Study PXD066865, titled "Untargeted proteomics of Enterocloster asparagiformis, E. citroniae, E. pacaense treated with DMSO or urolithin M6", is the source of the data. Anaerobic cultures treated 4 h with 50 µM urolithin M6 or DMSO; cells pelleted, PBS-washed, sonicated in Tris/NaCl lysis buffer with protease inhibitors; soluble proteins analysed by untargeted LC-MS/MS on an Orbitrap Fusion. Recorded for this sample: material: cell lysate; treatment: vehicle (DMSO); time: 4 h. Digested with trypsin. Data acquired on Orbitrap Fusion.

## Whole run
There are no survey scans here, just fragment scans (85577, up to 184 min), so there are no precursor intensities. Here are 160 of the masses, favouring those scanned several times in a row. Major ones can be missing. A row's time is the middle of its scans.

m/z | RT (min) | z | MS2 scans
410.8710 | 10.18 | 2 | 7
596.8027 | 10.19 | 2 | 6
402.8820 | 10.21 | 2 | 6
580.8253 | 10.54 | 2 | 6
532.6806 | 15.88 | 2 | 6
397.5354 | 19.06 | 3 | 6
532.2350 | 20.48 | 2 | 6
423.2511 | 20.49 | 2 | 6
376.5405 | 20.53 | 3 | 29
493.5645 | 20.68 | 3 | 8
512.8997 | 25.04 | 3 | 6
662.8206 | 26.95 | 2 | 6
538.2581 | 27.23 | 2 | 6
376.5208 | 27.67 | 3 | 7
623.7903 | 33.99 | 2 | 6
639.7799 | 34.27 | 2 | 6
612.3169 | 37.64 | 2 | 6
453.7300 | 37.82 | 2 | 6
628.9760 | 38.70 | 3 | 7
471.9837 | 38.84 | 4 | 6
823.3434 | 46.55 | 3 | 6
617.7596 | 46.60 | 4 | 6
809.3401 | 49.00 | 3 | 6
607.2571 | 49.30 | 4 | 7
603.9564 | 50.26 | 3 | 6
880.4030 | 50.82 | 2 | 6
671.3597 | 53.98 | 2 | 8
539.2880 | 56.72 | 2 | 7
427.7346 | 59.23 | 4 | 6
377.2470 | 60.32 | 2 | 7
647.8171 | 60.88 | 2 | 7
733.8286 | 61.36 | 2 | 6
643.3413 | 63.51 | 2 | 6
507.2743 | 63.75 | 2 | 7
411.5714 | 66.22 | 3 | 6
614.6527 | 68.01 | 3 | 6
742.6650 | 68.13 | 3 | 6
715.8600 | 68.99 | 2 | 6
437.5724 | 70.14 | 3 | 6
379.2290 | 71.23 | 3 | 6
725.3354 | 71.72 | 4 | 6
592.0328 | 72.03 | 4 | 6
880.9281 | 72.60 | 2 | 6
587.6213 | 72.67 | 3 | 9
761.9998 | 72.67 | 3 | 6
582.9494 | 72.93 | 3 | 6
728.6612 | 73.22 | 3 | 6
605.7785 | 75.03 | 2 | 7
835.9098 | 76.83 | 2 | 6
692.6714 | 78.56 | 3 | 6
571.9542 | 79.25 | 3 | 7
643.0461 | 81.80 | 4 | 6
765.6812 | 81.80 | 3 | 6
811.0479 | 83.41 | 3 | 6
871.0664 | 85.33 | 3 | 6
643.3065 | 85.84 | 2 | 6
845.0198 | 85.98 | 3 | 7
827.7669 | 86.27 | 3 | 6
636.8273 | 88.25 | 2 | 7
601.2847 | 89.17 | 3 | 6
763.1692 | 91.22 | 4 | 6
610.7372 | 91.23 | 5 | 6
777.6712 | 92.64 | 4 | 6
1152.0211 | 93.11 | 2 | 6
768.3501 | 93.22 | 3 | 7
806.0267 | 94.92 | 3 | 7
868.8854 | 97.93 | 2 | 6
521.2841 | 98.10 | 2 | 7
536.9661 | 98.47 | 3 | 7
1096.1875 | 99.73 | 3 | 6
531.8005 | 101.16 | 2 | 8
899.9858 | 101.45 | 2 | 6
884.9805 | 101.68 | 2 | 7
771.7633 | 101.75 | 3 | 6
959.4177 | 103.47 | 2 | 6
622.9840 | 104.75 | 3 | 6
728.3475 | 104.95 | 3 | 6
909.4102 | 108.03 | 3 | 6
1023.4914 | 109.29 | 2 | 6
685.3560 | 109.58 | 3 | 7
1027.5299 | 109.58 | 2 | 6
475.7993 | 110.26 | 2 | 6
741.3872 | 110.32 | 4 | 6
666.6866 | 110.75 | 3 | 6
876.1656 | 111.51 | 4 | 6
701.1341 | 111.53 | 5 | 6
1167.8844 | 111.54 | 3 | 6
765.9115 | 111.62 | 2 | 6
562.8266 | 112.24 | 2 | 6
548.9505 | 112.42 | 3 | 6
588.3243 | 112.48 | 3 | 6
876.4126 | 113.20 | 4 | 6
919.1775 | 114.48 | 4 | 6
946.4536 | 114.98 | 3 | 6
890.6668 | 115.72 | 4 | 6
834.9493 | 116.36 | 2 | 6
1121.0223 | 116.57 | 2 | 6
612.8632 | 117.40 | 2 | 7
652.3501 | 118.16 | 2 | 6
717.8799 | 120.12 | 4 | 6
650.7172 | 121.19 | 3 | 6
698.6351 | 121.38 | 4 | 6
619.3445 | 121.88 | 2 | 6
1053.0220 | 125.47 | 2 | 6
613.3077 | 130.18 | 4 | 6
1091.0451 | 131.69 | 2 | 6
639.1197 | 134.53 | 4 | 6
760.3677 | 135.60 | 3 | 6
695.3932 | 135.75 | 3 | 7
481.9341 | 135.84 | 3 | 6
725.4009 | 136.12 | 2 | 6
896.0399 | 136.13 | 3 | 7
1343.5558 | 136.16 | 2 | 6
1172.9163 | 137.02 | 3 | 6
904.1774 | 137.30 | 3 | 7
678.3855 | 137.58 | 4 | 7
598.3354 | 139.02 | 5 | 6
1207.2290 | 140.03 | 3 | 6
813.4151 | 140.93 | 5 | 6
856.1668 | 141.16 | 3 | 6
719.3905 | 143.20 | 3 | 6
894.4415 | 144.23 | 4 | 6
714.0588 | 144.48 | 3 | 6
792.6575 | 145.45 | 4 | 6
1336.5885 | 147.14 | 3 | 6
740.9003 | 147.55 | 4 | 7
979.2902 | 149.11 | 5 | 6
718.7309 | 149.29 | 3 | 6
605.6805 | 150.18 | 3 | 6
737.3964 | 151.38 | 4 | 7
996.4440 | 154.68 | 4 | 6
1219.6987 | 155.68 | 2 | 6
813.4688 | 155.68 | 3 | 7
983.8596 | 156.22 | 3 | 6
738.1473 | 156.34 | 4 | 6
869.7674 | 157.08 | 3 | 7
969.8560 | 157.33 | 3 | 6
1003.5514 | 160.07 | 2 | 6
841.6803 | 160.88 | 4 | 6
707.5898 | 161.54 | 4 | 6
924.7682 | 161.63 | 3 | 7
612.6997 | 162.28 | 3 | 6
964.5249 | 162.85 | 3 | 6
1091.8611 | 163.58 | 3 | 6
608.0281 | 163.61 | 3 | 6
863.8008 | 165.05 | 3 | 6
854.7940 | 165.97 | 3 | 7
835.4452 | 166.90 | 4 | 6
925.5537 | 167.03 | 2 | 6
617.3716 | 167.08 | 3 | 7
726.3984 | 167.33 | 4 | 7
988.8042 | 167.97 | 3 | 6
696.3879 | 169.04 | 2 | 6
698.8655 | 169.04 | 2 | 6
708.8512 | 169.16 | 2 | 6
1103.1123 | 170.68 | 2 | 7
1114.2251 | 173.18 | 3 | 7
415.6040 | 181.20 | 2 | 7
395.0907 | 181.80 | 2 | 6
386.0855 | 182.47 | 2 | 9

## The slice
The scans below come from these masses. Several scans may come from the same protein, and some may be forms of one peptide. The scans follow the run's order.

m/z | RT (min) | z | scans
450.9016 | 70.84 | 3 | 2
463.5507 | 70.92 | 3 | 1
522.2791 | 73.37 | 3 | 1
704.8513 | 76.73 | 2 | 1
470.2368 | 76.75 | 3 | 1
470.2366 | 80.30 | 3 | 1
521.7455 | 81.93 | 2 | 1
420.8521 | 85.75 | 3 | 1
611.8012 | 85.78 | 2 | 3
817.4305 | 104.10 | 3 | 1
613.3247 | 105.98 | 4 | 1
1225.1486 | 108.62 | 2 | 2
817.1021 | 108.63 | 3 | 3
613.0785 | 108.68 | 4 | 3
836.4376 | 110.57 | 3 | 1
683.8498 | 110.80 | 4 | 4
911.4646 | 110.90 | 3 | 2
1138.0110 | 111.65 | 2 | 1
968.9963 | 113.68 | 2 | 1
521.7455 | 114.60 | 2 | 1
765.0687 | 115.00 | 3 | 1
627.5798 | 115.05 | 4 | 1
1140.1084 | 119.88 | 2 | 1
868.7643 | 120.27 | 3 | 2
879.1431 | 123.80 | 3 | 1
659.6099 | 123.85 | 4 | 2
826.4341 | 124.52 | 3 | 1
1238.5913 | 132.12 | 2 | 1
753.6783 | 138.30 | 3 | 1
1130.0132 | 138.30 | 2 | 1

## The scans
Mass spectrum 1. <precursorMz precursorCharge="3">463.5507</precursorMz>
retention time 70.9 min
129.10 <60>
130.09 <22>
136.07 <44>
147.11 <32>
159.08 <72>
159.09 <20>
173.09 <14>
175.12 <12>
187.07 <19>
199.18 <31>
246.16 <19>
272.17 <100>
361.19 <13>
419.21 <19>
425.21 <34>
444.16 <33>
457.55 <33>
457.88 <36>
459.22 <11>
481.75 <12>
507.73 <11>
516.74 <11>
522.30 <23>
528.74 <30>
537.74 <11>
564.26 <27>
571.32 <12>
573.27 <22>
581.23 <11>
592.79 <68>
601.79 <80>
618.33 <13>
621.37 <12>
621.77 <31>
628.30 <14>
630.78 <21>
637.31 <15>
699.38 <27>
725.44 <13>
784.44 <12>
What each peak is: 147.11 = y1, 516.74 = y8++, 573.27 = y9++, 601.79 = y10++, 637.31 = y11++, 425.21 = y11+++, 187.07 = b2, 621.77 = b11++, 129.10 = y1-H2O, 130.09 = y1-NH3, 507.73 = y8-H2O++, 592.79 = y10-H2O++, 628.30 = y11-H2O++, 159.08 = a2, 457.55 = parent-H2O+++, 457.88 = parent-NH3+++, 136.07 = imm. Y
Rank 1: DAGLDVYDQVKK with a calcium ion in place of two protons (+37.947 Da) (unlocalised) (40%)
From: GGGtGRT protein (ABID13_005588, A0A3E2V281, Enterocloster citroniae), if the peptide is right

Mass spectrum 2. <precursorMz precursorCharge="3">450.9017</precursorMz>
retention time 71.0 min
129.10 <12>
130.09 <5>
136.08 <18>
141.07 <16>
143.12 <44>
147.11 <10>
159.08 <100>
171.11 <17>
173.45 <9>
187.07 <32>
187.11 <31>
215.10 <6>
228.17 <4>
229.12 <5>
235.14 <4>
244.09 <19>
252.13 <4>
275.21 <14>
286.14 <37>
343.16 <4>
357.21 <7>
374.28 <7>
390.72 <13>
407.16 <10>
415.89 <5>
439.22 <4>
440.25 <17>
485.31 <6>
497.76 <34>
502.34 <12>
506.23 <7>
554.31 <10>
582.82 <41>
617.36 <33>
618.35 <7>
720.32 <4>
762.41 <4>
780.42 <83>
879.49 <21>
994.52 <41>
What each peak is: 147.11 = y1, 275.21 = y2, 374.28 = y3, 502.34 = y4, 617.36 = y5, 780.42 = y6, 390.72 = y6++, 879.49 = y7, 440.25 = y7++, 994.52 = y8, 497.76 = y8++, 554.31 = y9++, 582.82 = y10++, 187.07 = b2, 244.09 = b3, 129.10 = y1-H2O, 130.09 = y1-NH3, 485.31 = y4-NH3, 762.41 = y6-H2O, 159.08 = a2, 143.12 = internal-GL-CO, 171.11 = internal-GL, 187.11 = internal-DV-CO, 215.10 = internal-DV, 228.17 = internal-VK, 229.12 = internal-LD, 286.14 = internal-GLD, 343.16 = internal-DQV, 407.16 = internal-YDQ, 506.23 = internal-VYDQ, 136.08 = imm. Y
Rank 1: DAGLDVYDQVKK (99%)
From: GGGtGRT protein (ABID13_005588, A0A3E2V281, Enterocloster citroniae)

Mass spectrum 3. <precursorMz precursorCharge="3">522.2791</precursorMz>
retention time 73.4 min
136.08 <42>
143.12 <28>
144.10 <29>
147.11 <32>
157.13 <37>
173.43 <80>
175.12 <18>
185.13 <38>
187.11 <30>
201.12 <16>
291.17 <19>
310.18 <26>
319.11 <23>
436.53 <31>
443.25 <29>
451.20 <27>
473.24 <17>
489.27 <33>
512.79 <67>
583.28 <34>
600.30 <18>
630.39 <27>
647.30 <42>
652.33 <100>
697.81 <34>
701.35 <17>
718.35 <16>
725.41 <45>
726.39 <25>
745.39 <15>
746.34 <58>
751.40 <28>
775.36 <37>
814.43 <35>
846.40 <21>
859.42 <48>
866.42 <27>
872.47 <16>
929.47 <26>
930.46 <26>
What each peak is: 147.11 = y1, 489.27 = y4, 652.33 = y5, 751.40 = y6, 866.42 = y7, 814.43 = b8, 701.35 = b13-NH3++, 136.08 = imm. Y
Rank 1: ITKDAGLDVYDQVK (90%)
From: GGGtGRT protein (ABID13_005588, A0A3E2V281, Enterocloster citroniae)

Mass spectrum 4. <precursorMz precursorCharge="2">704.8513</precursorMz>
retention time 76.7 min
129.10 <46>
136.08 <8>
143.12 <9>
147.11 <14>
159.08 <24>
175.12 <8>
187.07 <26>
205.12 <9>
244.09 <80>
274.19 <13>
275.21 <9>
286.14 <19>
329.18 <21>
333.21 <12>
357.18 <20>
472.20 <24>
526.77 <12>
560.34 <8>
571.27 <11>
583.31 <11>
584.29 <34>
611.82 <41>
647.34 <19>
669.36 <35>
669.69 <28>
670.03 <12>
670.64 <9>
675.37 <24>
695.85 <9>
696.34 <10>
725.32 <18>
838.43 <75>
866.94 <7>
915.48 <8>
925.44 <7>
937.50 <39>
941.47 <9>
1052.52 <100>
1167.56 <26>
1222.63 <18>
Compared with scan 2, this peptide measures about 58.00 Da heavier. Shared peaks include that scan's b2, b3 and y1. Shifted by that mass: that scan's y2 to 333.21, y4 to 560.34, y5 to 675.37, y6 to 838.43, y7 to 937.50.
What each peak is: 147.11 = y1, 333.21 = y2, 560.34 = y4, 675.37 = y5, 838.43 = y6, 937.50 = y7, 1052.52 = y8, 526.77 = y8++, 583.31 = y9++, 1222.63 = y10, 611.82 = y10++, 647.34 = y11++, 187.07 = b2, 244.09 = b3, 357.18 = b4, 472.20 = b5, 571.27 = b6, 129.10 = y1-H2O, 159.08 = a2, 329.18 = a4, 695.85 = parent-H2O++, 696.34 = parent-NH3++, 286.14 = internal-GLD, 136.08 = imm. Y
Rank 1: DAGLDVYDQVK[+58.0055]K (75%)
From: GGGtGRT protein (ABID13_005588, A0A3E2V281, Enterocloster citroniae), if the peptide is right

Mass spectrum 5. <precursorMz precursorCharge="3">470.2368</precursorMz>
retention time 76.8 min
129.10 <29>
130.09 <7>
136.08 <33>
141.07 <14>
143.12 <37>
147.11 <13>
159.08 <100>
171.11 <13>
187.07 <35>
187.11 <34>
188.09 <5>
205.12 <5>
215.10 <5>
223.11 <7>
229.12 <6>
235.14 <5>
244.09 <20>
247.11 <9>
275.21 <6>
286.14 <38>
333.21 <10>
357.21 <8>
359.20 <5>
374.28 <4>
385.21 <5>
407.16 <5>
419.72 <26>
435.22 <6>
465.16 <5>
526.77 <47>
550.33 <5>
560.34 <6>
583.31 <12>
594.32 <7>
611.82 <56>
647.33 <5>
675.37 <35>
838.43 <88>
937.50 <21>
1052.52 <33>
Relative to scan 2, the neutral mass is about 58.01 Da heavier. Recurring here: scan 2's b2, b3 and y1. Shifted by that mass, divided by the ion's charge: that scan's y2 to 333.21, y4 to 560.34, y5 to 675.37, y6 to 838.43, y6++ to 419.72.
What each peak is: 147.11 = y1, 333.21 = y2, 560.34 = y4, 675.37 = y5, 838.43 = y6, 419.72 = y6++, 937.50 = y7, 1052.52 = y8, 526.77 = y8++, 583.31 = y9++, 611.82 = y10++, 647.33 = y11++, 187.07 = b2, 244.09 = b3, 129.10 = y1-H2O, 130.09 = y1-NH3, 159.08 = a2, 143.12 = internal-GL-CO, 171.11 = internal-GL, 187.11 = internal-DV-CO, 215.10 = internal-DV, 229.12 = internal-LD, 286.14 = internal-GLD, 385.21 = internal-GLDV, 407.16 = internal-YDQ, 136.08 = imm. Y
Rank 1: DAGLDVYDQVK[+58.0055]K (60%)
From: GGGtGRT protein (ABID13_005588, A0A3E2V281, Enterocloster citroniae), if the peptide is right

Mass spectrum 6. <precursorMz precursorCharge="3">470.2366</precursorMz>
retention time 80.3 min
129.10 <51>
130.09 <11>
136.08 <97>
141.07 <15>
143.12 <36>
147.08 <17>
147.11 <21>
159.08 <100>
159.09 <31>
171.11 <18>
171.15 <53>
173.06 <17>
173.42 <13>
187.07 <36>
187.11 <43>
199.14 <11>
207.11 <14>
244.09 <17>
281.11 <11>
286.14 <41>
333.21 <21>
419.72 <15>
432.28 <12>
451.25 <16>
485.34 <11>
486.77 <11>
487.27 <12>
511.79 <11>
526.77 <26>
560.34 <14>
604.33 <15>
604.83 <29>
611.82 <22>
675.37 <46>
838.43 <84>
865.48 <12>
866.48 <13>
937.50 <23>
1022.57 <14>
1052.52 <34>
Against scan 2, the neutral mass is about 58.00 Da heavier. Recurring here: that scan's b2, b3 and y1. Moved by the same mass: that scan's y2 to 333.21, y3 to 432.28, y4 to 560.34, y5 to 675.37, y6 to 838.43.
What each peak is: 147.11 = y1, 333.21 = y2, 432.28 = y3, 560.34 = y4, 675.37 = y5, 838.43 = y6, 419.72 = y6++, 937.50 = y7, 1052.52 = y8, 526.77 = y8++, 611.82 = y10++, 187.07 = b2, 244.09 = b3, 129.10 = y1-H2O, 130.09 = y1-NH3, 159.08 = a2, 143.12 = internal-GL-CO, 171.11 = internal-GL, 286.14 = internal-GLD, 136.08 = imm. Y
Rank 1: DAGLDVYDQVK[+58.0055]K (75%)
From: GGGtGRT protein (ABID13_005588, A0A3E2V281, Enterocloster citroniae), if the peptide is right

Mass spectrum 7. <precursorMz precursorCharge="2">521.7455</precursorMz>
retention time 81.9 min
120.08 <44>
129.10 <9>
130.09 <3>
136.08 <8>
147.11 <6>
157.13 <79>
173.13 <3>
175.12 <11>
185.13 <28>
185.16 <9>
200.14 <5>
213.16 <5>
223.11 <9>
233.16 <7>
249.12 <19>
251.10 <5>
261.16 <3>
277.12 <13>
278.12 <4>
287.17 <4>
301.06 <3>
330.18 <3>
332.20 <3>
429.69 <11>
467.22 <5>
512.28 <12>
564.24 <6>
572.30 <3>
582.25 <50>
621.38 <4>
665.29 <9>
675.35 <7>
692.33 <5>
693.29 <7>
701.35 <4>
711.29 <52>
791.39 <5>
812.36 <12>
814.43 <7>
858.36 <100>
What each peak is: 175.12 = y1, 467.22 = y3, 582.25 = y4, 711.29 = y5, 858.36 = y6, 429.69 = y6++, 185.13 = b2, 332.20 = b3, 564.24 = y4-H2O, 693.29 = y5-H2O, 157.13 = a2, 233.16 = internal-LF-CO, 249.12 = internal-FE-CO, 261.16 = internal-LF, 277.12 = internal-FE, 120.08 = imm. F, 136.08 = imm. Y
Rank 1: ALFES[+27.9949]YER (90%)
From: GGGtGRT protein (ABID13_005588, A0A3E2V281, Enterocloster citroniae)

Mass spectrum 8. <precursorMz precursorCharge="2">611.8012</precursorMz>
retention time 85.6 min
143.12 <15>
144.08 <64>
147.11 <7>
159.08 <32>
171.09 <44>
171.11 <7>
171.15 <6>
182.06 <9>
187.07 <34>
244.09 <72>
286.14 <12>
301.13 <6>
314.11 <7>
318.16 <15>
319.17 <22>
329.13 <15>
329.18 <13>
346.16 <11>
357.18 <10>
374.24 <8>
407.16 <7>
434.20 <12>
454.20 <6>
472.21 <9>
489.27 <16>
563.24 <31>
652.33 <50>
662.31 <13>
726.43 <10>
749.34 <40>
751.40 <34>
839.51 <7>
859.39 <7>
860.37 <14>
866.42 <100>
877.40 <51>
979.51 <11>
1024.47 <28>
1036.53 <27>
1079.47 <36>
Against scan 2, this peptide measures about 128.10 Da lighter. The peaks in common include that scan's b2, b3 and y1. Shifted by that mass: that scan's y4 to 374.24 (y3 here), y5 to 489.27 (y4 here), y6 to 652.33 (y5 here), y7 to 751.40 (y6 here), y8 to 866.42 (y7 here).
What each peak is: 147.11 = y1, 374.24 = y3, 489.27 = y4, 652.33 = y5, 751.40 = y6, 866.42 = y7, 979.51 = y8, 1036.53 = y9, 187.07 = b2, 244.09 = b3, 357.18 = b4, 472.21 = b5, 159.08 = a2, 329.18 = a4, 143.12 = internal-GL-CO, 171.11 = internal-GL, 286.14 = internal-GLD, 407.16 = internal-YDQ
Rank 1: DAGLDVYDQVK (99%)
From: GGGtGRT protein (ABID13_005588, A0A3E2V281, Enterocloster citroniae)

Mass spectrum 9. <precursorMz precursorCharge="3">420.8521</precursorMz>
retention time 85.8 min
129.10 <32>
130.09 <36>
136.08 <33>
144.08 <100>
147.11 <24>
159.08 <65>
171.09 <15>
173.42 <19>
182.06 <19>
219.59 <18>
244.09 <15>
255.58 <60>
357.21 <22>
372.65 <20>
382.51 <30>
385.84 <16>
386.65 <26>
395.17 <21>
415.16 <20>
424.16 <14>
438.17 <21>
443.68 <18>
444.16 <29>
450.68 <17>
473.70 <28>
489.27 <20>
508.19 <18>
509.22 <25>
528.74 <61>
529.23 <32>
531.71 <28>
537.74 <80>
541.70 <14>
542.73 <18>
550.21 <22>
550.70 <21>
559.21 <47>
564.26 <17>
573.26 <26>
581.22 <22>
Against scan 8, the neutral mass is about 37.95 Da heavier. The peaks in common include that scan's b3, y1 and y4.
What each peak is: 147.11 = y1, 489.27 = y4, 537.74 = y9++, 573.26 = y10++, 382.51 = y10+++, 244.09 = b3, 129.10 = y1-H2O, 130.09 = y1-NH3, 357.21 = y3-NH3, 443.68 = y7-H2O++, 528.74 = y9-H2O++, 529.23 = y9-NH3++, 564.26 = y10-H2O++, 159.08 = a2, 136.08 = imm. Y
Rank 1: DAGLDVYDQVK + a calcium ion in place of two protons (+37.947 Da) (site open) (90%)
From: GGGtGRT protein (ABID13_005588, A0A3E2V281, Enterocloster citroniae)

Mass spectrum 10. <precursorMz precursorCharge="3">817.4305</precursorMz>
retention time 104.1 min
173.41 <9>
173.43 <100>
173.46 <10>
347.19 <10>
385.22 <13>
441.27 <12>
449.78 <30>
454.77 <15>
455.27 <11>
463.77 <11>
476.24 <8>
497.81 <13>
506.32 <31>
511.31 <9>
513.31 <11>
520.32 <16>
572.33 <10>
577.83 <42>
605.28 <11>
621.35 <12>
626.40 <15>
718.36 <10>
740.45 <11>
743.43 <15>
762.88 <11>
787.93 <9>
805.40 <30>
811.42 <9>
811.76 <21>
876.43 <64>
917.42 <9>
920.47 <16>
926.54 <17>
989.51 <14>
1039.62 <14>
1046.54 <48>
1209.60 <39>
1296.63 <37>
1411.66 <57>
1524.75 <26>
What each peak is: 347.19 = y3, 476.24 = y4, 605.28 = y5, 718.36 = y6, 805.40 = y7, 876.43 = y8, 989.51 = y9, 1046.54 = y10, 1209.60 = y11, 1296.63 = y12, 1411.66 = y13, 1524.75 = y14, 762.88 = y14++, 385.22 = b3, 513.31 = b4, 626.40 = b5, 740.45 = b6, 926.54 = b8, 463.77 = b8++, 1039.62 = b9, 520.32 = b9++, 577.83 = b10++, 621.35 = b11++, 787.93 = b14++, 454.77 = b8-H2O++, 455.27 = b8-NH3++, 511.31 = b9-H2O++, 811.42 = parent-H2O+++, 811.76 = parent-NH3+++
Rank 1: RIDKINSVLN[+0.9840]SYGIASIEEAEK (99%)
From: GGGtGRT protein (ABID13_005588, A0A3E2V281, Enterocloster citroniae)

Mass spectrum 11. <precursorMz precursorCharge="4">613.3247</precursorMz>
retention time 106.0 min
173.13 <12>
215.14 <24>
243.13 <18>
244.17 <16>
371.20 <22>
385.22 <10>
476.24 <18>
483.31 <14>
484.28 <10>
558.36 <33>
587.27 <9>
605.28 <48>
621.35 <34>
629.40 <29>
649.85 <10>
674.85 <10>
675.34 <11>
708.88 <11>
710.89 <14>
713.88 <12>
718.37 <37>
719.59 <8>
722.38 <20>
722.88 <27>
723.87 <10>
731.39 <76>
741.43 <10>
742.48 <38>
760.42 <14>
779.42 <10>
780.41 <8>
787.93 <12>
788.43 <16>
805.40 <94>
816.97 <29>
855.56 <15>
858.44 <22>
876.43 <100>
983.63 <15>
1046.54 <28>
Same neutral mass as scan 10, in a different charge state, but 2 min later. A modification may sit on another residue here, which would move the fragments between the two sites. Shared peaks include scan 10's b11++, b14++, y4, y5, y6, y7, y8 and y10.
What each peak is: 476.24 = y4, 605.28 = y5, 718.37 = y6, 805.40 = y7, 876.43 = y8, 1046.54 = y10, 385.22 = b3, 741.43 = b6, 621.35 = b11++, 731.39 = b13++, 787.93 = b14++, 587.27 = y5-H2O, 722.38 = b13-H2O++, 722.88 = b13-NH3++, 779.42 = b14-NH3++, 215.14 = internal-IE-CO, 243.13 = internal-IE
Rank 1: RIDKIN[+0.9840]SVLNSYGIASIEEAEK (80%); or RIDKINSVLN[+0.9840]SYGIASIEEAEK (10%)
The doubt is over which residue is modified.
From: GGGtGRT protein (ABID13_005588, A0A3E2V281, Enterocloster citroniae)

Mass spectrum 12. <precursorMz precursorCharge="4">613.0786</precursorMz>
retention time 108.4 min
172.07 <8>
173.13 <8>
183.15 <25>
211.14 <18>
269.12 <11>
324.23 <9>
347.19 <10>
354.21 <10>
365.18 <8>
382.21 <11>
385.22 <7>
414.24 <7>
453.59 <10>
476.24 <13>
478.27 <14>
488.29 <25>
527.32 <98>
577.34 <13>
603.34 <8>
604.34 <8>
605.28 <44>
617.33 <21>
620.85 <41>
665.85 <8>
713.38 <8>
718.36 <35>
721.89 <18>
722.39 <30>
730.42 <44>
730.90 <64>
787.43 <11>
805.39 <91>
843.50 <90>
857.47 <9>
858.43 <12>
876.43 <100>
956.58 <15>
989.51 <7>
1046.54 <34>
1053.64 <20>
Compared with scan 10, this peptide measures about 0.98 Da lighter. Recurring here: scan 10's y3, y4, y5, y6, y7, y8, y9 and y10. Shifted by that mass, divided by the ion's charge: scan 10's b10++ to 577.34, b11++ to 620.85.
What each peak is: 347.19 = y3, 476.24 = y4, 605.28 = y5, 718.36 = y6, 805.39 = y7, 876.43 = y8, 989.51 = y9, 1046.54 = y10, 385.22 = b3, 414.24 = b7++, 577.34 = b10++, 620.85 = b11++, 730.90 = b13++, 858.43 = y8-H2O, 721.89 = b13-H2O++, 722.39 = b13-NH3++, 857.47 = b16-H2O++
Rank 1: RIDKINSVLNSYGIASIEEAEK (99%)
From: GGGtGRT protein (ABID13_005588, A0A3E2V281, Enterocloster citroniae)

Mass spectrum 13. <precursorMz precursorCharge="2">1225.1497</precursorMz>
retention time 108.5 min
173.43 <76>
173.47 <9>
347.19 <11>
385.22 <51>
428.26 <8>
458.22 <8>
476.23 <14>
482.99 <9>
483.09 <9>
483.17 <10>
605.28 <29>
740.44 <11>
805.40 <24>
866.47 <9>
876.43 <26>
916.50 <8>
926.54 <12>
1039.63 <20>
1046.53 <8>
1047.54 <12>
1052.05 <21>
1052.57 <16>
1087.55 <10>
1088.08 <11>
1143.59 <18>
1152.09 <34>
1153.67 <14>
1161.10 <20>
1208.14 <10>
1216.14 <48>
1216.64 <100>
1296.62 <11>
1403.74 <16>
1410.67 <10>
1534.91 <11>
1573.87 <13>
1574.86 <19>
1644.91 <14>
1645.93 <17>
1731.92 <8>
The same neutral mass as scan 12, in a different charge state and at about the same time. The peaks in common include scan 12's b3, y3, y4, y5, y7, y8 and y10.
What each peak is: 347.19 = y3, 476.23 = y4, 605.28 = y5, 805.40 = y7, 876.43 = y8, 1046.53 = y10, 1296.62 = y12, 1410.67 = y13, 385.22 = b3, 740.44 = b6, 926.54 = b8, 1039.63 = b9, 1153.67 = b10, 1403.74 = b12, 1573.87 = b14, 1644.91 = b15, 1731.92 = b16, 866.47 = b16++, 1052.05 = b19++, 1152.09 = b21++, 458.22 = y4-H2O, 1143.59 = b21-NH3++, 1216.14 = parent-H2O++, 1216.64 = parent-NH3++, 1574.86 = b14 isotope, 1645.93 = b15 isotope
Rank 1: RIDKINSVLNSYGIASIEEAEK (99%)
From: GGGtGRT protein (ABID13_005588, A0A3E2V281, Enterocloster citroniae)

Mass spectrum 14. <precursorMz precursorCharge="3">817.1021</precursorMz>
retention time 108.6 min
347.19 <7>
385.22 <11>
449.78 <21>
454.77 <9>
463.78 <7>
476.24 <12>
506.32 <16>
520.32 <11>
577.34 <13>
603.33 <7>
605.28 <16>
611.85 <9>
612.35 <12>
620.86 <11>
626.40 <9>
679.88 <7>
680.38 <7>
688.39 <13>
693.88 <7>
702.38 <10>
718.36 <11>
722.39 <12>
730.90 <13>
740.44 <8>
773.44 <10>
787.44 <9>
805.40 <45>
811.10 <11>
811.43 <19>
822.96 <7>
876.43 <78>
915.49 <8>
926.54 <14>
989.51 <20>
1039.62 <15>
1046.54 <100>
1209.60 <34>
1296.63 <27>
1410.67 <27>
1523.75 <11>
The same neutral mass as scan 13, at another charge and at about the same time. The peaks in common include scan 13's y3, y4, y5, y7, y8, y10, y12 and y13.
What each peak is: 347.19 = y3, 476.24 = y4, 605.28 = y5, 718.36 = y6, 805.40 = y7, 876.43 = y8, 989.51 = y9, 1046.54 = y10, 1209.60 = y11, 1296.63 = y12, 1410.67 = y13, 1523.75 = y14, 385.22 = b3, 626.40 = b5, 740.44 = b6, 926.54 = b8, 463.78 = b8++, 1039.62 = b9, 520.32 = b9++, 577.34 = b10++, 620.86 = b11++, 702.38 = b12++, 730.90 = b13++, 787.44 = b14++, 822.96 = b15++, 454.77 = b8-H2O++, 611.85 = b11-H2O++, 612.35 = b11-NH3++, 693.88 = b12-NH3++, 722.39 = b13-NH3++, 811.10 = parent-H2O+++, 811.43 = parent-NH3+++
Rank 1: RIDKINSVLNSYGIASIEEAEK (99%)
From: GGGtGRT protein (ABID13_005588, A0A3E2V281, Enterocloster citroniae)

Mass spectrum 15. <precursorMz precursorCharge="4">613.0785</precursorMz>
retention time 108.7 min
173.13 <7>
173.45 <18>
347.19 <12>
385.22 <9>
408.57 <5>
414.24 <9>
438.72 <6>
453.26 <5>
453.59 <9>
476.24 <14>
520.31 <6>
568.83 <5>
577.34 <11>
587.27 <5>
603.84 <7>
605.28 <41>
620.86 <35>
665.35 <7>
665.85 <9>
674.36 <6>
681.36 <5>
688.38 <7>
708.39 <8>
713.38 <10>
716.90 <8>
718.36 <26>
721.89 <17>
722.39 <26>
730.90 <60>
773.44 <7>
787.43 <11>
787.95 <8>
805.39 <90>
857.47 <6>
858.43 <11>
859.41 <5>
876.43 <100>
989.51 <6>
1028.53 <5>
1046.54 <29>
Same neutral mass as scan 13, at another charge and at about the same time. Recurring here: that scan's b3, y3, y4, y5, y7, y8 and y10.
What each peak is: 347.19 = y3, 476.24 = y4, 605.28 = y5, 718.36 = y6, 805.39 = y7, 876.43 = y8, 438.72 = y8++, 989.51 = y9, 1046.54 = y10, 385.22 = b3, 414.24 = b7++, 520.31 = b9++, 577.34 = b10++, 620.86 = b11++, 730.90 = b13++, 787.43 = b14++, 587.27 = y5-H2O, 859.41 = y8-NH3, 1028.53 = y10-H2O, 568.83 = b10-NH3++, 721.89 = b13-H2O++, 722.39 = b13-NH3++, 857.47 = b16-H2O++
Rank 1: RIDKINSVLNSYGIASIEEAEK (99%)
From: GGGtGRT protein (ABID13_005588, A0A3E2V281, Enterocloster citroniae)

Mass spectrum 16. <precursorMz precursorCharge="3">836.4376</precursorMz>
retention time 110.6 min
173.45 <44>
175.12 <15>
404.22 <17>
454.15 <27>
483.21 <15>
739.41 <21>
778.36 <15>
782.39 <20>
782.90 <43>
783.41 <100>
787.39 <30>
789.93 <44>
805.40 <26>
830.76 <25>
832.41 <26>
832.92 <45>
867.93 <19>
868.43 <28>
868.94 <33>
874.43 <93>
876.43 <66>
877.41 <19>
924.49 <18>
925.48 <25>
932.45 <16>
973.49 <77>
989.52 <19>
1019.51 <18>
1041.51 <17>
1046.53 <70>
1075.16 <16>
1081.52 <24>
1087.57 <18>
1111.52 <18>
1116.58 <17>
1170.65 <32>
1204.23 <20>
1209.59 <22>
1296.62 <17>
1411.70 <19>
What each peak is: 805.40 = y7, 876.43 = y8, 989.52 = y9, 1046.53 = y10, 1209.59 = y11, 1296.62 = y12, 1116.58 = b20++, 787.39 = y7-H2O, 830.76 = parent-NH3+++
Rank 1: RIDK[+58.0055]INSVLNSYGIASIEEAEK (35%)
From: GGGtGRT protein (ABID13_005588, A0A3E2V281, Enterocloster citroniae), if the peptide is right

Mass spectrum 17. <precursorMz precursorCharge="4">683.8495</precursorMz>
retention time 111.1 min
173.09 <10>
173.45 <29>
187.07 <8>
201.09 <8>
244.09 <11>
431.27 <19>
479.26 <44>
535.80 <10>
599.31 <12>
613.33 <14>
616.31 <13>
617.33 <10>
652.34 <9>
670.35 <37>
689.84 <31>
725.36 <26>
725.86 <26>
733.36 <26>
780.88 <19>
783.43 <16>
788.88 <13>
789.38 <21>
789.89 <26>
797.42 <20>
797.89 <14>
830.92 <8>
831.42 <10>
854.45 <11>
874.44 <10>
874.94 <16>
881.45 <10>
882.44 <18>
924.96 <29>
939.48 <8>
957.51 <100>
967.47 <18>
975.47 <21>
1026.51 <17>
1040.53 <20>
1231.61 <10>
What each peak is: 431.27 = y3, 617.33 = y5, 957.51 = y9, 479.26 = y9++, 535.80 = y10++, 1231.61 = y11, 616.31 = y11++, 689.84 = y12++, 733.36 = y13++, 882.44 = y16++, 975.47 = y18++, 599.31 = b7, 670.35 = b8, 783.43 = b9, 1026.51 = b12, 788.88 = y14-NH3++, 652.34 = b8-H2O, 187.07 = internal-AD, 244.09 = internal-DQ, 789.38 = y14-NH3++ isotope, 789.89 = y14-NH3++ 2nd isotope
Rank 1: KAADAAAAIGEGLQSFC[+58.0055]IPGSVADQRK (90%)
From: GGGtGRT protein (ABID13_005588, A0A3E2V281, Enterocloster citroniae)

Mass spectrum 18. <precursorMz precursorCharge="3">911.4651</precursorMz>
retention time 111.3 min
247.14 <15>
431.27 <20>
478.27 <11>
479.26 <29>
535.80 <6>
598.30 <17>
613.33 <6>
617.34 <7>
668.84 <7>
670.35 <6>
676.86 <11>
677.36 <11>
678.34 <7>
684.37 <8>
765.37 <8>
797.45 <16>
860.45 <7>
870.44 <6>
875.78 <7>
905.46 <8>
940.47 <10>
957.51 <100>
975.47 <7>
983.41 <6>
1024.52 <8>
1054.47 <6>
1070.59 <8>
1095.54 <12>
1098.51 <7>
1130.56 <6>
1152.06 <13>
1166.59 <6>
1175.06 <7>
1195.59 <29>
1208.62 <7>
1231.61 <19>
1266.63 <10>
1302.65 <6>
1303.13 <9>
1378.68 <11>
Same neutral mass as scan 17, in a different charge state and at about the same time. The peaks in common include scan 17's b8, y3, y5, y9, y9++, y10++, y11 and y18++.
What each peak is: 431.27 = y3, 617.34 = y5, 860.45 = y8, 957.51 = y9, 479.26 = y9++, 1070.59 = y10, 535.80 = y10++, 1231.61 = y11, 1378.68 = y12, 975.47 = y18++, 1302.65 = y26++, 670.35 = b8, 940.47 = y9-NH3, 668.84 = b15-H2O++, 905.46 = parent-H2O+++
Rank 1: KAADAAAAIGEGLQSFC[+58.0055]IPGSVADQRK (90%)
From: GGGtGRT protein (ABID13_005588, A0A3E2V281, Enterocloster citroniae)

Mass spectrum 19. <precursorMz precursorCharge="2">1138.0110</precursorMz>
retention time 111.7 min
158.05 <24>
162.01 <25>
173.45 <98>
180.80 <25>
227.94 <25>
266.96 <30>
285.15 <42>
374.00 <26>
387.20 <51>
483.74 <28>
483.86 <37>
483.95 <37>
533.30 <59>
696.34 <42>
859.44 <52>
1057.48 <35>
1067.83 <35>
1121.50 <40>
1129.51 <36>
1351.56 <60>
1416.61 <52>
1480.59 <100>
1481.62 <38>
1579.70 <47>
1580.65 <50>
What each peak is: 533.30 = y5, 859.44 = y7, 1121.50 = y9, 1351.56 = y11, 1480.59 = y12, 1579.70 = y13, 285.15 = b3, 696.34 = b6, 1416.61 = b12, 1129.51 = parent-NH3++
Rank 1: INGFTYVETEM[+15.9949]DYYTGEVK (90%)
From: a variant or close relative of GGGtGRT protein (ABID13_005588, A0A3E2V281, Enterocloster citroniae)

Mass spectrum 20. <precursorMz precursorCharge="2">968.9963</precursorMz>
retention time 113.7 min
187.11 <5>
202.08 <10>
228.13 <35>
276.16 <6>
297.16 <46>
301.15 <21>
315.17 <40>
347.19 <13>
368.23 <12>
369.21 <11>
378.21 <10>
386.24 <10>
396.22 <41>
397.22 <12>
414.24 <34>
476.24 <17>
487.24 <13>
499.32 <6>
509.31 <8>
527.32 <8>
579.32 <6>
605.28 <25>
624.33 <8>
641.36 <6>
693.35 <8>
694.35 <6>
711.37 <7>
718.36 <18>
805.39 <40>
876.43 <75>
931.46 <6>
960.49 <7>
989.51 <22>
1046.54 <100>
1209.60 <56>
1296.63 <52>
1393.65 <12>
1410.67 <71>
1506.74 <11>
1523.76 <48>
Relative to scan 14, the neutral mass is about 512.31 Da lighter. Shared peaks include scan 14's y7, y8, y9, y10, y11, y12, y13 and y14. Shifted by that mass: that scan's b6 to 228.13 (b2 here), b8 to 414.24 (b4 here), b9 to 527.32 (b5 here).
What each peak is: 276.16 = y2, 347.19 = y3, 476.24 = y4, 605.28 = y5, 718.36 = y6, 805.39 = y7, 876.43 = y8, 989.51 = y9, 1046.54 = y10, 1209.60 = y11, 1296.63 = y12, 1410.67 = y13, 1523.76 = y14, 228.13 = b2, 315.17 = b3, 414.24 = b4, 527.32 = b5, 641.36 = b6, 1393.65 = y13-NH3, 1506.74 = y14-NH3, 297.16 = b3-H2O, 396.22 = b4-H2O, 509.31 = b5-H2O, 624.33 = b6-NH3, 711.37 = b7-NH3, 386.24 = a4, 499.32 = a5, 960.49 = parent-NH3++, 187.11 = internal-SV, 202.08 = internal-NS, 301.15 = internal-NSV
Rank 1: INSVLNSYGIASIEEAEK (99%)
From: GGGtGRT protein (ABID13_005588, A0A3E2V281, Enterocloster citroniae)

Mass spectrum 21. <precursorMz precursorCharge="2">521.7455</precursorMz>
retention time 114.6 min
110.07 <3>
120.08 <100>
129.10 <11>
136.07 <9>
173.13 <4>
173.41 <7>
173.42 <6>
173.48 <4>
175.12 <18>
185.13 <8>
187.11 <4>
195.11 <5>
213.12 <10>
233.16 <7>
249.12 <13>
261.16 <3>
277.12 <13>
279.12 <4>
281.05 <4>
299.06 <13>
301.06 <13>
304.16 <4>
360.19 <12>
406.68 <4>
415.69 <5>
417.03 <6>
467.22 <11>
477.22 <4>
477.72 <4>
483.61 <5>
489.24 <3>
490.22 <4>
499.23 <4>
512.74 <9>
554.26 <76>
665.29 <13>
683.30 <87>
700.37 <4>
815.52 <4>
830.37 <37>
What each peak is: 175.12 = y1, 304.16 = y2, 467.22 = y3, 554.26 = y4, 683.30 = y5, 830.37 = y6, 415.69 = y6++, 213.12 = b2, 360.19 = b3, 489.24 = b4, 665.29 = y5-H2O, 406.68 = y6-H2O++, 195.11 = b2-H2O, 185.13 = a2, 512.74 = parent-H2O++, 233.16 = internal-LF-CO, 249.12 = internal-FE-CO, 261.16 = internal-LF, 277.12 = internal-FE, 120.08 = imm. F, 136.07 = imm. Y
Rank 1: [+27.9949]-ALFESYER (85%)
From: GGGtGRT protein (ABID13_005588, A0A3E2V281, Enterocloster citroniae)

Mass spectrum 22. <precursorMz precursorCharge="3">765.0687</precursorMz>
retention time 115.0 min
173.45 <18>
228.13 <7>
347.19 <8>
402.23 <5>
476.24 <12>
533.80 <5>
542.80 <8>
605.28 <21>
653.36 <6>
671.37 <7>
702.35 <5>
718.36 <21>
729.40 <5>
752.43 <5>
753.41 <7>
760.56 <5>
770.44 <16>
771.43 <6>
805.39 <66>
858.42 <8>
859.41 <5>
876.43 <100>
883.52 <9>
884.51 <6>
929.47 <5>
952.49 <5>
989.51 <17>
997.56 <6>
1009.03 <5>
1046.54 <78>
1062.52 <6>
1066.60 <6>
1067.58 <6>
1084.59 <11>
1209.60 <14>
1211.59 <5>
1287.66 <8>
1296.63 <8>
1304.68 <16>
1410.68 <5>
Compared with scan 14, this peptide measures about 156.10 Da lighter. Shared peaks include scan 14's y6, y7, y8, y9, y10, y11, y12 and y13. Moved by the same mass, divided by the ion's charge: that scan's b8 to 770.44 (b7 here), b9 to 883.52 (b8 here), b11++ to 542.80 (b10++ here).
What each peak is: 347.19 = y3, 476.24 = y4, 605.28 = y5, 718.36 = y6, 805.39 = y7, 876.43 = y8, 989.51 = y9, 1046.54 = y10, 1209.60 = y11, 1296.63 = y12, 1410.68 = y13, 671.37 = b6, 770.44 = b7, 883.52 = b8, 997.56 = b9, 1084.59 = b10, 542.80 = b10++, 1304.68 = b12, 858.42 = y8-H2O, 859.41 = y8-NH3, 653.36 = b6-H2O, 752.43 = b7-H2O, 753.41 = b7-NH3, 1066.60 = b10-H2O, 1067.58 = b10-NH3, 533.80 = b10-H2O++, 1287.66 = b12-NH3, 228.13 = internal-IN
Rank 1: IDKINSVLNSYGIASIEEAEK (99%)
From: GGGtGRT protein (ABID13_005588, A0A3E2V281, Enterocloster citroniae)

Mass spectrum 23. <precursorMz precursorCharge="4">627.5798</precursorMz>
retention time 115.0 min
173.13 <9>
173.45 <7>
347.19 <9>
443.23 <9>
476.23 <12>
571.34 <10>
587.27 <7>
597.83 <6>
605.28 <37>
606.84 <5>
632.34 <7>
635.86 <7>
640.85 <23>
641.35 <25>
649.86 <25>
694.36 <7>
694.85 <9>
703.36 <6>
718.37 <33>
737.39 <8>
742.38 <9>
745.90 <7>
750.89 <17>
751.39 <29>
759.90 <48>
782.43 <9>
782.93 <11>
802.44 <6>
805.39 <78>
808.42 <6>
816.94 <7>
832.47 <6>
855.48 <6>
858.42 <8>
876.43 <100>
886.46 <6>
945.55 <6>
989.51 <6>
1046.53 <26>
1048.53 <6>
What each peak is: nothing assigned
Rank 1: not identified

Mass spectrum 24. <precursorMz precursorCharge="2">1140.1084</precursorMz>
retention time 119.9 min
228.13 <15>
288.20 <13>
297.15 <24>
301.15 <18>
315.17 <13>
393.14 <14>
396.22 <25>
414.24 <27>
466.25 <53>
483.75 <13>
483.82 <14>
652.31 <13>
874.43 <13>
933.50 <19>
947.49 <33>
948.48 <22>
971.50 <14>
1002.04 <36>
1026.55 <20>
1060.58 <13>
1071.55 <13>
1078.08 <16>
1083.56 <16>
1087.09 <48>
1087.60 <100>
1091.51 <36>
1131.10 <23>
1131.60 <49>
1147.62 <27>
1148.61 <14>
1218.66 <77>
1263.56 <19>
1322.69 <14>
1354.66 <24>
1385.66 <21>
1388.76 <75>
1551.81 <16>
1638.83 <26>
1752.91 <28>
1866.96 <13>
Compared with scan 20, this peptide measures about 342.22 Da heavier. Recurring here: that scan's b2, b3 and b4. Shifted by that mass: scan 20's y5 to 947.49 (y8 here), y6 to 1060.58 (y9 here), y7 to 1147.62 (y10 here), y8 to 1218.66 (y11 here), y10 to 1388.76 (y13 here).
What each peak is: 947.49 = y8, 1060.58 = y9, 1147.62 = y10, 1218.66 = y11, 1388.76 = y13, 1551.81 = y14, 1638.83 = y15, 1752.91 = y16, 933.50 = y17++, 1026.55 = y19++, 1083.56 = y20++, 228.13 = b2, 315.17 = b3, 414.24 = b4, 948.48 = b9, 297.15 = b3-H2O, 396.22 = b4-H2O, 874.43 = b8-NH3, 1131.10 = parent-H2O++, 1131.60 = parent-NH3++, 301.15 = internal-NSV
Rank 1: INSVLNSYGIASIEEAEKITK (99%)
From: GGGtGRT protein (ABID13_005588, A0A3E2V281, Enterocloster citroniae)

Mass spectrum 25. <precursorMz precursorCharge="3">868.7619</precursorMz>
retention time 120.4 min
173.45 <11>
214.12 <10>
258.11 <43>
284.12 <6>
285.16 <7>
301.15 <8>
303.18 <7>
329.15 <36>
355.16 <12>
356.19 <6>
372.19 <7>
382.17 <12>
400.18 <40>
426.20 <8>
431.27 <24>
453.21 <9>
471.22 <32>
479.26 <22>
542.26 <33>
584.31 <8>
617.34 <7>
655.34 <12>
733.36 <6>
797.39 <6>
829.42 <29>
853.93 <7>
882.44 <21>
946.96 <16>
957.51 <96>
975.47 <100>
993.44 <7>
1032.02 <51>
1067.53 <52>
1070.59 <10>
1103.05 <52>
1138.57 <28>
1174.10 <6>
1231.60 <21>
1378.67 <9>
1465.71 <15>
Against scan 17, the neutral mass is about 128.11 Da lighter. The peaks in common include that scan's y3, y5, y9, y9++, y11, y13++, y16++ and y18++. Moved by the same mass: scan 17's b8 to 542.26 (b7 here), b9 to 655.34 (b8 here).
What each peak is: 431.27 = y3, 617.34 = y5, 957.51 = y9, 479.26 = y9++, 1070.59 = y10, 1231.60 = y11, 1378.67 = y12, 1465.71 = y13, 733.36 = y13++, 797.39 = y14++, 853.93 = y15++, 882.44 = y16++, 946.96 = y17++, 975.47 = y18++, 1032.02 = y19++, 1067.53 = y20++, 1103.05 = y21++, 1138.57 = y22++, 258.11 = b3, 329.15 = b4, 400.18 = b5, 471.22 = b6, 542.26 = b7, 655.34 = b8, 382.17 = b5-H2O, 453.21 = b6-H2O, 301.15 = a4, 372.19 = a5, 214.12 = internal-AAA, 285.16 = internal-AAAA
Rank 1: AADAAAAIGEGLQSFC[+58.0055]IPGSVADQRK (90%)
From: GGGtGRT protein (ABID13_005588, A0A3E2V281, Enterocloster citroniae)

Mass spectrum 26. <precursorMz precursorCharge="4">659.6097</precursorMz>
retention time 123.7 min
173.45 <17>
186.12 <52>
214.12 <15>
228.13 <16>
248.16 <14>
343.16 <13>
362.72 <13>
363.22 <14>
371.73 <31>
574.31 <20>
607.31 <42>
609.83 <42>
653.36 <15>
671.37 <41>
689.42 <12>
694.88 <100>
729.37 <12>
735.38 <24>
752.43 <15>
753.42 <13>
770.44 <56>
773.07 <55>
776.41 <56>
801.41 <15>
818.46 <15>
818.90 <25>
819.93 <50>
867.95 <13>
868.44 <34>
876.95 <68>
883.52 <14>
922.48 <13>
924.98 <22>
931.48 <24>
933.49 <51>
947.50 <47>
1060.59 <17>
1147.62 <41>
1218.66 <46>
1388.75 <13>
Relative to scan 22, the neutral mass is about 342.23 Da heavier. The peaks in common include that scan's b6, b7 and b8. Moved by the same mass: that scan's y3 to 689.42 (y6 here), y4 to 818.46 (y7 here), y5 to 947.50 (y8 here), y6 to 1060.59 (y9 here), y7 to 1147.62 (y10 here).
What each peak is: 248.16 = y2, 689.42 = y6, 818.46 = y7, 947.50 = y8, 1060.59 = y9, 1147.62 = y10, 574.31 = y10++, 1218.66 = y11, 609.83 = y11++, 694.88 = y13++, 776.41 = y14++, 819.93 = y15++, 876.95 = y16++, 933.49 = y17++, 671.37 = b6, 770.44 = b7, 883.52 = b8, 867.95 = y16-H2O++, 868.44 = y16-NH3++, 924.98 = y17-NH3++, 653.36 = b6-H2O, 752.43 = b7-H2O, 753.42 = b7-NH3, 228.13 = internal-IN
Rank 1: IDKINSVLNSYGIASIEEAEKITK (99%)
From: GGGtGRT protein (ABID13_005588, A0A3E2V281, Enterocloster citroniae)

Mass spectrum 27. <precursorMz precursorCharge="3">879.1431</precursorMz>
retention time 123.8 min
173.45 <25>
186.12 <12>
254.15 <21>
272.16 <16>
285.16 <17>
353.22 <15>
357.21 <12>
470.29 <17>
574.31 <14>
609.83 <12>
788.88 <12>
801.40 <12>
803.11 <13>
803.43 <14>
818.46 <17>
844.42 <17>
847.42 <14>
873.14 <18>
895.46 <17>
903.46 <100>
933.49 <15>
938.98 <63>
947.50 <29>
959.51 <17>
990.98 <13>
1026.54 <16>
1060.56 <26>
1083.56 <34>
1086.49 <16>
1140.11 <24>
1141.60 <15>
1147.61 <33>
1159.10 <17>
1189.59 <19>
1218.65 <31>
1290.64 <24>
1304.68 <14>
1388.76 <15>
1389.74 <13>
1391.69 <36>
The same neutral mass as scan 26, in a different charge state and at about the same time. Recurring here: that scan's y7, y8, y10, y10++, y11, y11++ and y17++.
What each peak is: 818.46 = y7, 947.50 = y8, 1147.61 = y10, 574.31 = y10++, 1218.65 = y11, 609.83 = y11++, 1388.76 = y13, 933.49 = y17++, 1026.54 = y19++, 1083.56 = y20++, 1140.11 = y21++, 803.11 = y22+++, 357.21 = b3, 470.29 = b4, 1304.68 = b12, 873.14 = parent-H2O+++, 254.15 = internal-IAS-H2O, 272.16 = internal-IAS
Rank 1: IDKINSVLNSYGIASIEEAEKITK (90%)
From: GGGtGRT protein (ABID13_005588, A0A3E2V281, Enterocloster citroniae)

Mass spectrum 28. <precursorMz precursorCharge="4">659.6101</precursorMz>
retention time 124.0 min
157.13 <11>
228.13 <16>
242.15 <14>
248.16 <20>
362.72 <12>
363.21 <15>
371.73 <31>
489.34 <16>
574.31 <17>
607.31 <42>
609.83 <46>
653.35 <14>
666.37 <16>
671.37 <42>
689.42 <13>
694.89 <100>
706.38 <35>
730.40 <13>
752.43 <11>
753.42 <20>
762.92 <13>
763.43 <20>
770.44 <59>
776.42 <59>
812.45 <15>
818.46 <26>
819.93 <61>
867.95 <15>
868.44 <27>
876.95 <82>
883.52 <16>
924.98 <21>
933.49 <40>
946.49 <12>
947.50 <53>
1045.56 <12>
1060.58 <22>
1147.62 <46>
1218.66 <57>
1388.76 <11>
The same precursor as scan 26 and at about the same time. Recurring here: scan 26's y10++, y11, y11++, y13++, y14++, y15++, y16++ and y17++.
What each peak is: 248.16 = y2, 489.34 = y4, 689.42 = y6, 818.46 = y7, 947.50 = y8, 1060.58 = y9, 1147.62 = y10, 574.31 = y10++, 1218.66 = y11, 609.83 = y11++, 666.37 = y12++, 1388.76 = y13, 694.89 = y13++, 776.42 = y14++, 819.93 = y15++, 876.95 = y16++, 933.49 = y17++, 671.37 = b6, 770.44 = b7, 883.52 = b8, 867.95 = y16-H2O++, 868.44 = y16-NH3++, 924.98 = y17-NH3++, 752.43 = b7-H2O, 753.42 = b7-NH3, 228.13 = internal-IN, 242.15 = internal-GIA
Rank 1: IDKINSVLNSYGIASIEEAEKITK (99%)
From: GGGtGRT protein (ABID13_005588, A0A3E2V281, Enterocloster citroniae)

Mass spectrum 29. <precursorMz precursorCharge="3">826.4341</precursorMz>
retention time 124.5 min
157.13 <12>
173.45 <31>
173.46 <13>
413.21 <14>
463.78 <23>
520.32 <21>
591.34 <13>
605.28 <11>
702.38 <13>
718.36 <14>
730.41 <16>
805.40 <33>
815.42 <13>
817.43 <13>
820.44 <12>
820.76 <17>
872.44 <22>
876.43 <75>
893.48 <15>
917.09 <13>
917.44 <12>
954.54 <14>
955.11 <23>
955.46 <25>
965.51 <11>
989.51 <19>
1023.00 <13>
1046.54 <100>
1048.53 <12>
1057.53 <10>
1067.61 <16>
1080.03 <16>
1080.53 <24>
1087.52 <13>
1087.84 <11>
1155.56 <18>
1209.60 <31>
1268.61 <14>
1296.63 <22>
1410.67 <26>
Relative to scan 12, this peptide measures about 28.00 Da heavier. Recurring here: that scan's y5, y6, y7, y8, y9 and y10. Shifted by that mass, divided by the ion's charge: that scan's b3 to 413.21, b10++ to 591.34.
What each peak is: 605.28 = y5, 718.36 = y6, 805.40 = y7, 876.43 = y8, 989.51 = y9, 1046.54 = y10, 1209.60 = y11, 1296.63 = y12, 1410.67 = y13, 413.21 = b3, 954.54 = b8, 1067.61 = b9, 591.34 = b10++, 1057.53 = b19-NH3++, 820.44 = parent-H2O+++, 820.76 = parent-NH3+++
Rank 1: [+27.9949]-RIDKINSVLNSYGIASIEEAEK (55%); or RIDK[+27.9949]INSVLNSYGIASIEEAEK (10%); or RIDKINS[+27.9949]VLNSYGIASIEEAEK (10%)
The doubt is over which residue is modified.
From: GGGtGRT protein (ABID13_005588, A0A3E2V281, Enterocloster citroniae), if the peptide is right

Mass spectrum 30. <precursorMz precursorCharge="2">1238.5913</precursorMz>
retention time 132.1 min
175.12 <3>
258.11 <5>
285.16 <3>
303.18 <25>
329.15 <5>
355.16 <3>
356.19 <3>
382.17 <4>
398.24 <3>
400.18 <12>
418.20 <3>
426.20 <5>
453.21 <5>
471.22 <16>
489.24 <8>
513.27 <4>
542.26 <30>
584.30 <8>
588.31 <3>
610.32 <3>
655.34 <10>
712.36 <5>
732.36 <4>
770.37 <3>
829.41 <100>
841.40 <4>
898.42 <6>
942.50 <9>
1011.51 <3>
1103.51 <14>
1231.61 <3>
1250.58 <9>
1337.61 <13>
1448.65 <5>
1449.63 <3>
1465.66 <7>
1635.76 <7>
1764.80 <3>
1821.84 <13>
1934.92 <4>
Against scan 25, the neutral mass is about 128.10 Da lighter. Shared peaks include that scan's b3, b4, b5, b6, b7 and b8. Shifted by that mass: scan 25's y3 to 303.18 (y2 here), y5 to 489.24 (y4 here), y9 to 829.41 (y8 here), y10 to 942.50 (y9 here), y11 to 1103.51 (y10 here).
What each peak is: 175.12 = y1, 303.18 = y2, 418.20 = y3, 489.24 = y4, 588.31 = y5, 732.36 = y7, 829.41 = y8, 942.50 = y9, 1103.51 = y10, 1250.58 = y11, 1337.61 = y12, 1465.66 = y13, 1635.76 = y15, 1764.80 = y16, 1821.84 = y17, 1934.92 = y18, 258.11 = b3, 329.15 = b4, 400.18 = b5, 471.22 = b6, 542.26 = b7, 655.34 = b8, 712.36 = b9, 841.40 = b10, 898.42 = b11, 1011.51 = b12, 1448.65 = y13-NH3, 382.17 = b5-H2O, 453.21 = b6-H2O, 285.16 = internal-AAAA
Rank 1: AADAAAAIGEGLQSFC[+58.0055]IPGSVADQR (90%)
From: GGGtGRT protein (ABID13_005588, A0A3E2V281, Enterocloster citroniae)

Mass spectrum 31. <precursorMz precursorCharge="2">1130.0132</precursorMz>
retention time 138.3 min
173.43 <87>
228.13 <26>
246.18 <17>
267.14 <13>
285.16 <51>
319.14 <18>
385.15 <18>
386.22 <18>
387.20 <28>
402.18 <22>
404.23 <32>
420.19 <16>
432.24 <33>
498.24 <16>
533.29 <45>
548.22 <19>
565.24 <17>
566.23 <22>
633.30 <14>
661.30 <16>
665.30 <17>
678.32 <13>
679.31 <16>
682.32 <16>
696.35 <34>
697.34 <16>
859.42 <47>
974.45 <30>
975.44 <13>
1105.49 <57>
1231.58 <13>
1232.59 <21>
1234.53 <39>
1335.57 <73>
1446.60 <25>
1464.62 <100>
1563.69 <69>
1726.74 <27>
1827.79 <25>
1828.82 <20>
Compared with scan 19, the neutral mass is about 16.00 Da lighter. Shared peaks include scan 19's b3, y5 and y7. Shifted by that mass: scan 19's y9 to 1105.49, y11 to 1335.57, y12 to 1464.62.
What each peak is: 246.18 = y2, 432.24 = y4, 533.29 = y5, 696.35 = y6, 859.42 = y7, 974.45 = y8, 1105.49 = y9, 1234.53 = y10, 1335.57 = y11, 1464.62 = y12, 228.13 = b2, 285.16 = b3, 1726.74 = b14, 1827.79 = b15, 1446.60 = y12-H2O, 267.14 = b3-H2O, 679.31 = b6-NH3, 319.14 = internal-NGF, 420.19 = internal-NGFT
Rank 1: INGFTYVETEMDYYTGEVK (99%)
From: a variant or close relative of GGGtGRT protein (ABID13_005588, A0A3E2V281, Enterocloster citroniae)

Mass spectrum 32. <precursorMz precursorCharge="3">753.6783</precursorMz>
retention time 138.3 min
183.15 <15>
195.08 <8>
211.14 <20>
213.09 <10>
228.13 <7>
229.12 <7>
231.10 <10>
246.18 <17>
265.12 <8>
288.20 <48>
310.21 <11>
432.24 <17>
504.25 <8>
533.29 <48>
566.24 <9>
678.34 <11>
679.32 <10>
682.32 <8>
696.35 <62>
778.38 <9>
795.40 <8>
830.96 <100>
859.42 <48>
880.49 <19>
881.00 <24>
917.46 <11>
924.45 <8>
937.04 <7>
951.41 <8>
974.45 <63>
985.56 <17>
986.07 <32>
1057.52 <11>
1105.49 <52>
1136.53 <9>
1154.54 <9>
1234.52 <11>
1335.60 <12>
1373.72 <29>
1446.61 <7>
The same neutral mass as scan 31, at another charge and at about the same time. Recurring here: that scan's y2, y4, y5, y6, y7, y8, y9 and y10.
What each peak is: 246.18 = y2, 432.24 = y4, 533.29 = y5, 696.35 = y6, 859.42 = y7, 974.45 = y8, 1105.49 = y9, 1234.52 = y10, 228.13 = b2, 795.40 = b7, 924.45 = b8, 1154.54 = b10, 1446.61 = y12-H2O, 679.32 = b6-NH3, 778.38 = b7-NH3, 1136.53 = b10-H2O, 213.09 = internal-ET-H2O, 229.12 = internal-VE, 231.10 = internal-ET, 265.12 = internal-TY
Rank 1: INGFTYVETEMDYYTGEVK (99%)
From: a variant or close relative of GGGtGRT protein (ABID13_005588, A0A3E2V281, Enterocloster citroniae)

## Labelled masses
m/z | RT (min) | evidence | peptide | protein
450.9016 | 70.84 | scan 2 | DAGLDVYDQVKK | GGGtGRT protein (A0A3E2V281)
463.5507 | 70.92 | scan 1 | DAGLDVYDQVKK, carrying a calcium ion in place of two protons (+37.947 Da) at an undetermined site (only a guess) | GGGtGRT protein (A0A3E2V281), if the peptide is right
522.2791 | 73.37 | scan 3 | ITKDAGLDVYDQVK | GGGtGRT protein (A0A3E2V281)
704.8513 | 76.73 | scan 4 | DAGLDVYDQVK[+58.0055]K (uncertain) | GGGtGRT protein (A0A3E2V281), if the peptide is right
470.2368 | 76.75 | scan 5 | DAGLDVYDQVK[+58.0055]K (uncertain) | GGGtGRT protein (A0A3E2V281), if the peptide is right
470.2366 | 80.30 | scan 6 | DAGLDVYDQVK[+58.0055]K (uncertain) | GGGtGRT protein (A0A3E2V281), if the peptide is right
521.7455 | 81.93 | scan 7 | ALFES[+27.9949]YER | GGGtGRT protein (A0A3E2V281)
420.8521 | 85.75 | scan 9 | DAGLDVYDQVK with a calcium ion in place of two protons (+37.947 Da) (unlocalised) | GGGtGRT protein (A0A3E2V281)
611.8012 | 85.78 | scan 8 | DAGLDVYDQVK | GGGtGRT protein (A0A3E2V281)
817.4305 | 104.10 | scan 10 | RIDKINSVLN[+0.9840]SYGIASIEEAEK | GGGtGRT protein (A0A3E2V281)
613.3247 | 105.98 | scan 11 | RIDKIN[+0.9840]SVLNSYGIASIEEAEK (site uncertain) | GGGtGRT protein (A0A3E2V281)
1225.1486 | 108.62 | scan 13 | RIDKINSVLNSYGIASIEEAEK | GGGtGRT protein (A0A3E2V281)
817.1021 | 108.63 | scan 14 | RIDKINSVLNSYGIASIEEAEK | GGGtGRT protein (A0A3E2V281)
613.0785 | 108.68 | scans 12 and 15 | RIDKINSVLNSYGIASIEEAEK | GGGtGRT protein (A0A3E2V281)
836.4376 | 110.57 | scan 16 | RIDK[+58.0055]INSVLNSYGIASIEEAEK (only a guess) | GGGtGRT protein (A0A3E2V281), if the peptide is right
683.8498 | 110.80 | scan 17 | KAADAAAAIGEGLQSFC[+58.0055]IPGSVADQRK | GGGtGRT protein (A0A3E2V281)
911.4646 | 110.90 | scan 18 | KAADAAAAIGEGLQSFC[+58.0055]IPGSVADQRK | GGGtGRT protein (A0A3E2V281)
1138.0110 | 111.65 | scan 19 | INGFTYVETEM[+15.9949]DYYTGEVK | a variant or close relative of GGGtGRT protein (A0A3E2V281)
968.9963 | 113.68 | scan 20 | INSVLNSYGIASIEEAEK | GGGtGRT protein (A0A3E2V281)
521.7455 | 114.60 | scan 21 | [+27.9949]-ALFESYER | GGGtGRT protein (A0A3E2V281)
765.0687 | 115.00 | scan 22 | IDKINSVLNSYGIASIEEAEK | GGGtGRT protein (A0A3E2V281)
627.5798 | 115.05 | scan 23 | unknown | -
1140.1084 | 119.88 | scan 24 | INSVLNSYGIASIEEAEKITK | GGGtGRT protein (A0A3E2V281)
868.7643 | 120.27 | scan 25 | AADAAAAIGEGLQSFC[+58.0055]IPGSVADQRK | GGGtGRT protein (A0A3E2V281)
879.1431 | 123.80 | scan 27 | IDKINSVLNSYGIASIEEAEKITK | GGGtGRT protein (A0A3E2V281)
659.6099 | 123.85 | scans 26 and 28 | IDKINSVLNSYGIASIEEAEKITK | GGGtGRT protein (A0A3E2V281)
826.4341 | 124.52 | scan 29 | [+27.9949]-RIDKINSVLNSYGIASIEEAEK (uncertain) | GGGtGRT protein (A0A3E2V281), if the peptide is right
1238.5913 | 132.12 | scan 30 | AADAAAAIGEGLQSFC[+58.0055]IPGSVADQR | GGGtGRT protein (A0A3E2V281)
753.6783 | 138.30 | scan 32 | INGFTYVETEMDYYTGEVK | a variant or close relative of GGGtGRT protein (A0A3E2V281)
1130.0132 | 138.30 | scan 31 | INGFTYVETEMDYYTGEVK | a variant or close relative of GGGtGRT protein (A0A3E2V281)

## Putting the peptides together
- Scans 2, 3, 7, 8, 9, 10, 11, 12, 13, 14, 15, 17, 18, 19, 20, 21, 22, 24, 25, 26, 27, 28, 30, 31 and 32: 13 peptides of GGGtGRT protein (ABID13_005588, A0A3E2V281, Enterocloster citroniae) or of its close relatives. Scans 1, 4, 5, 6, 16 and 29 may belong here too.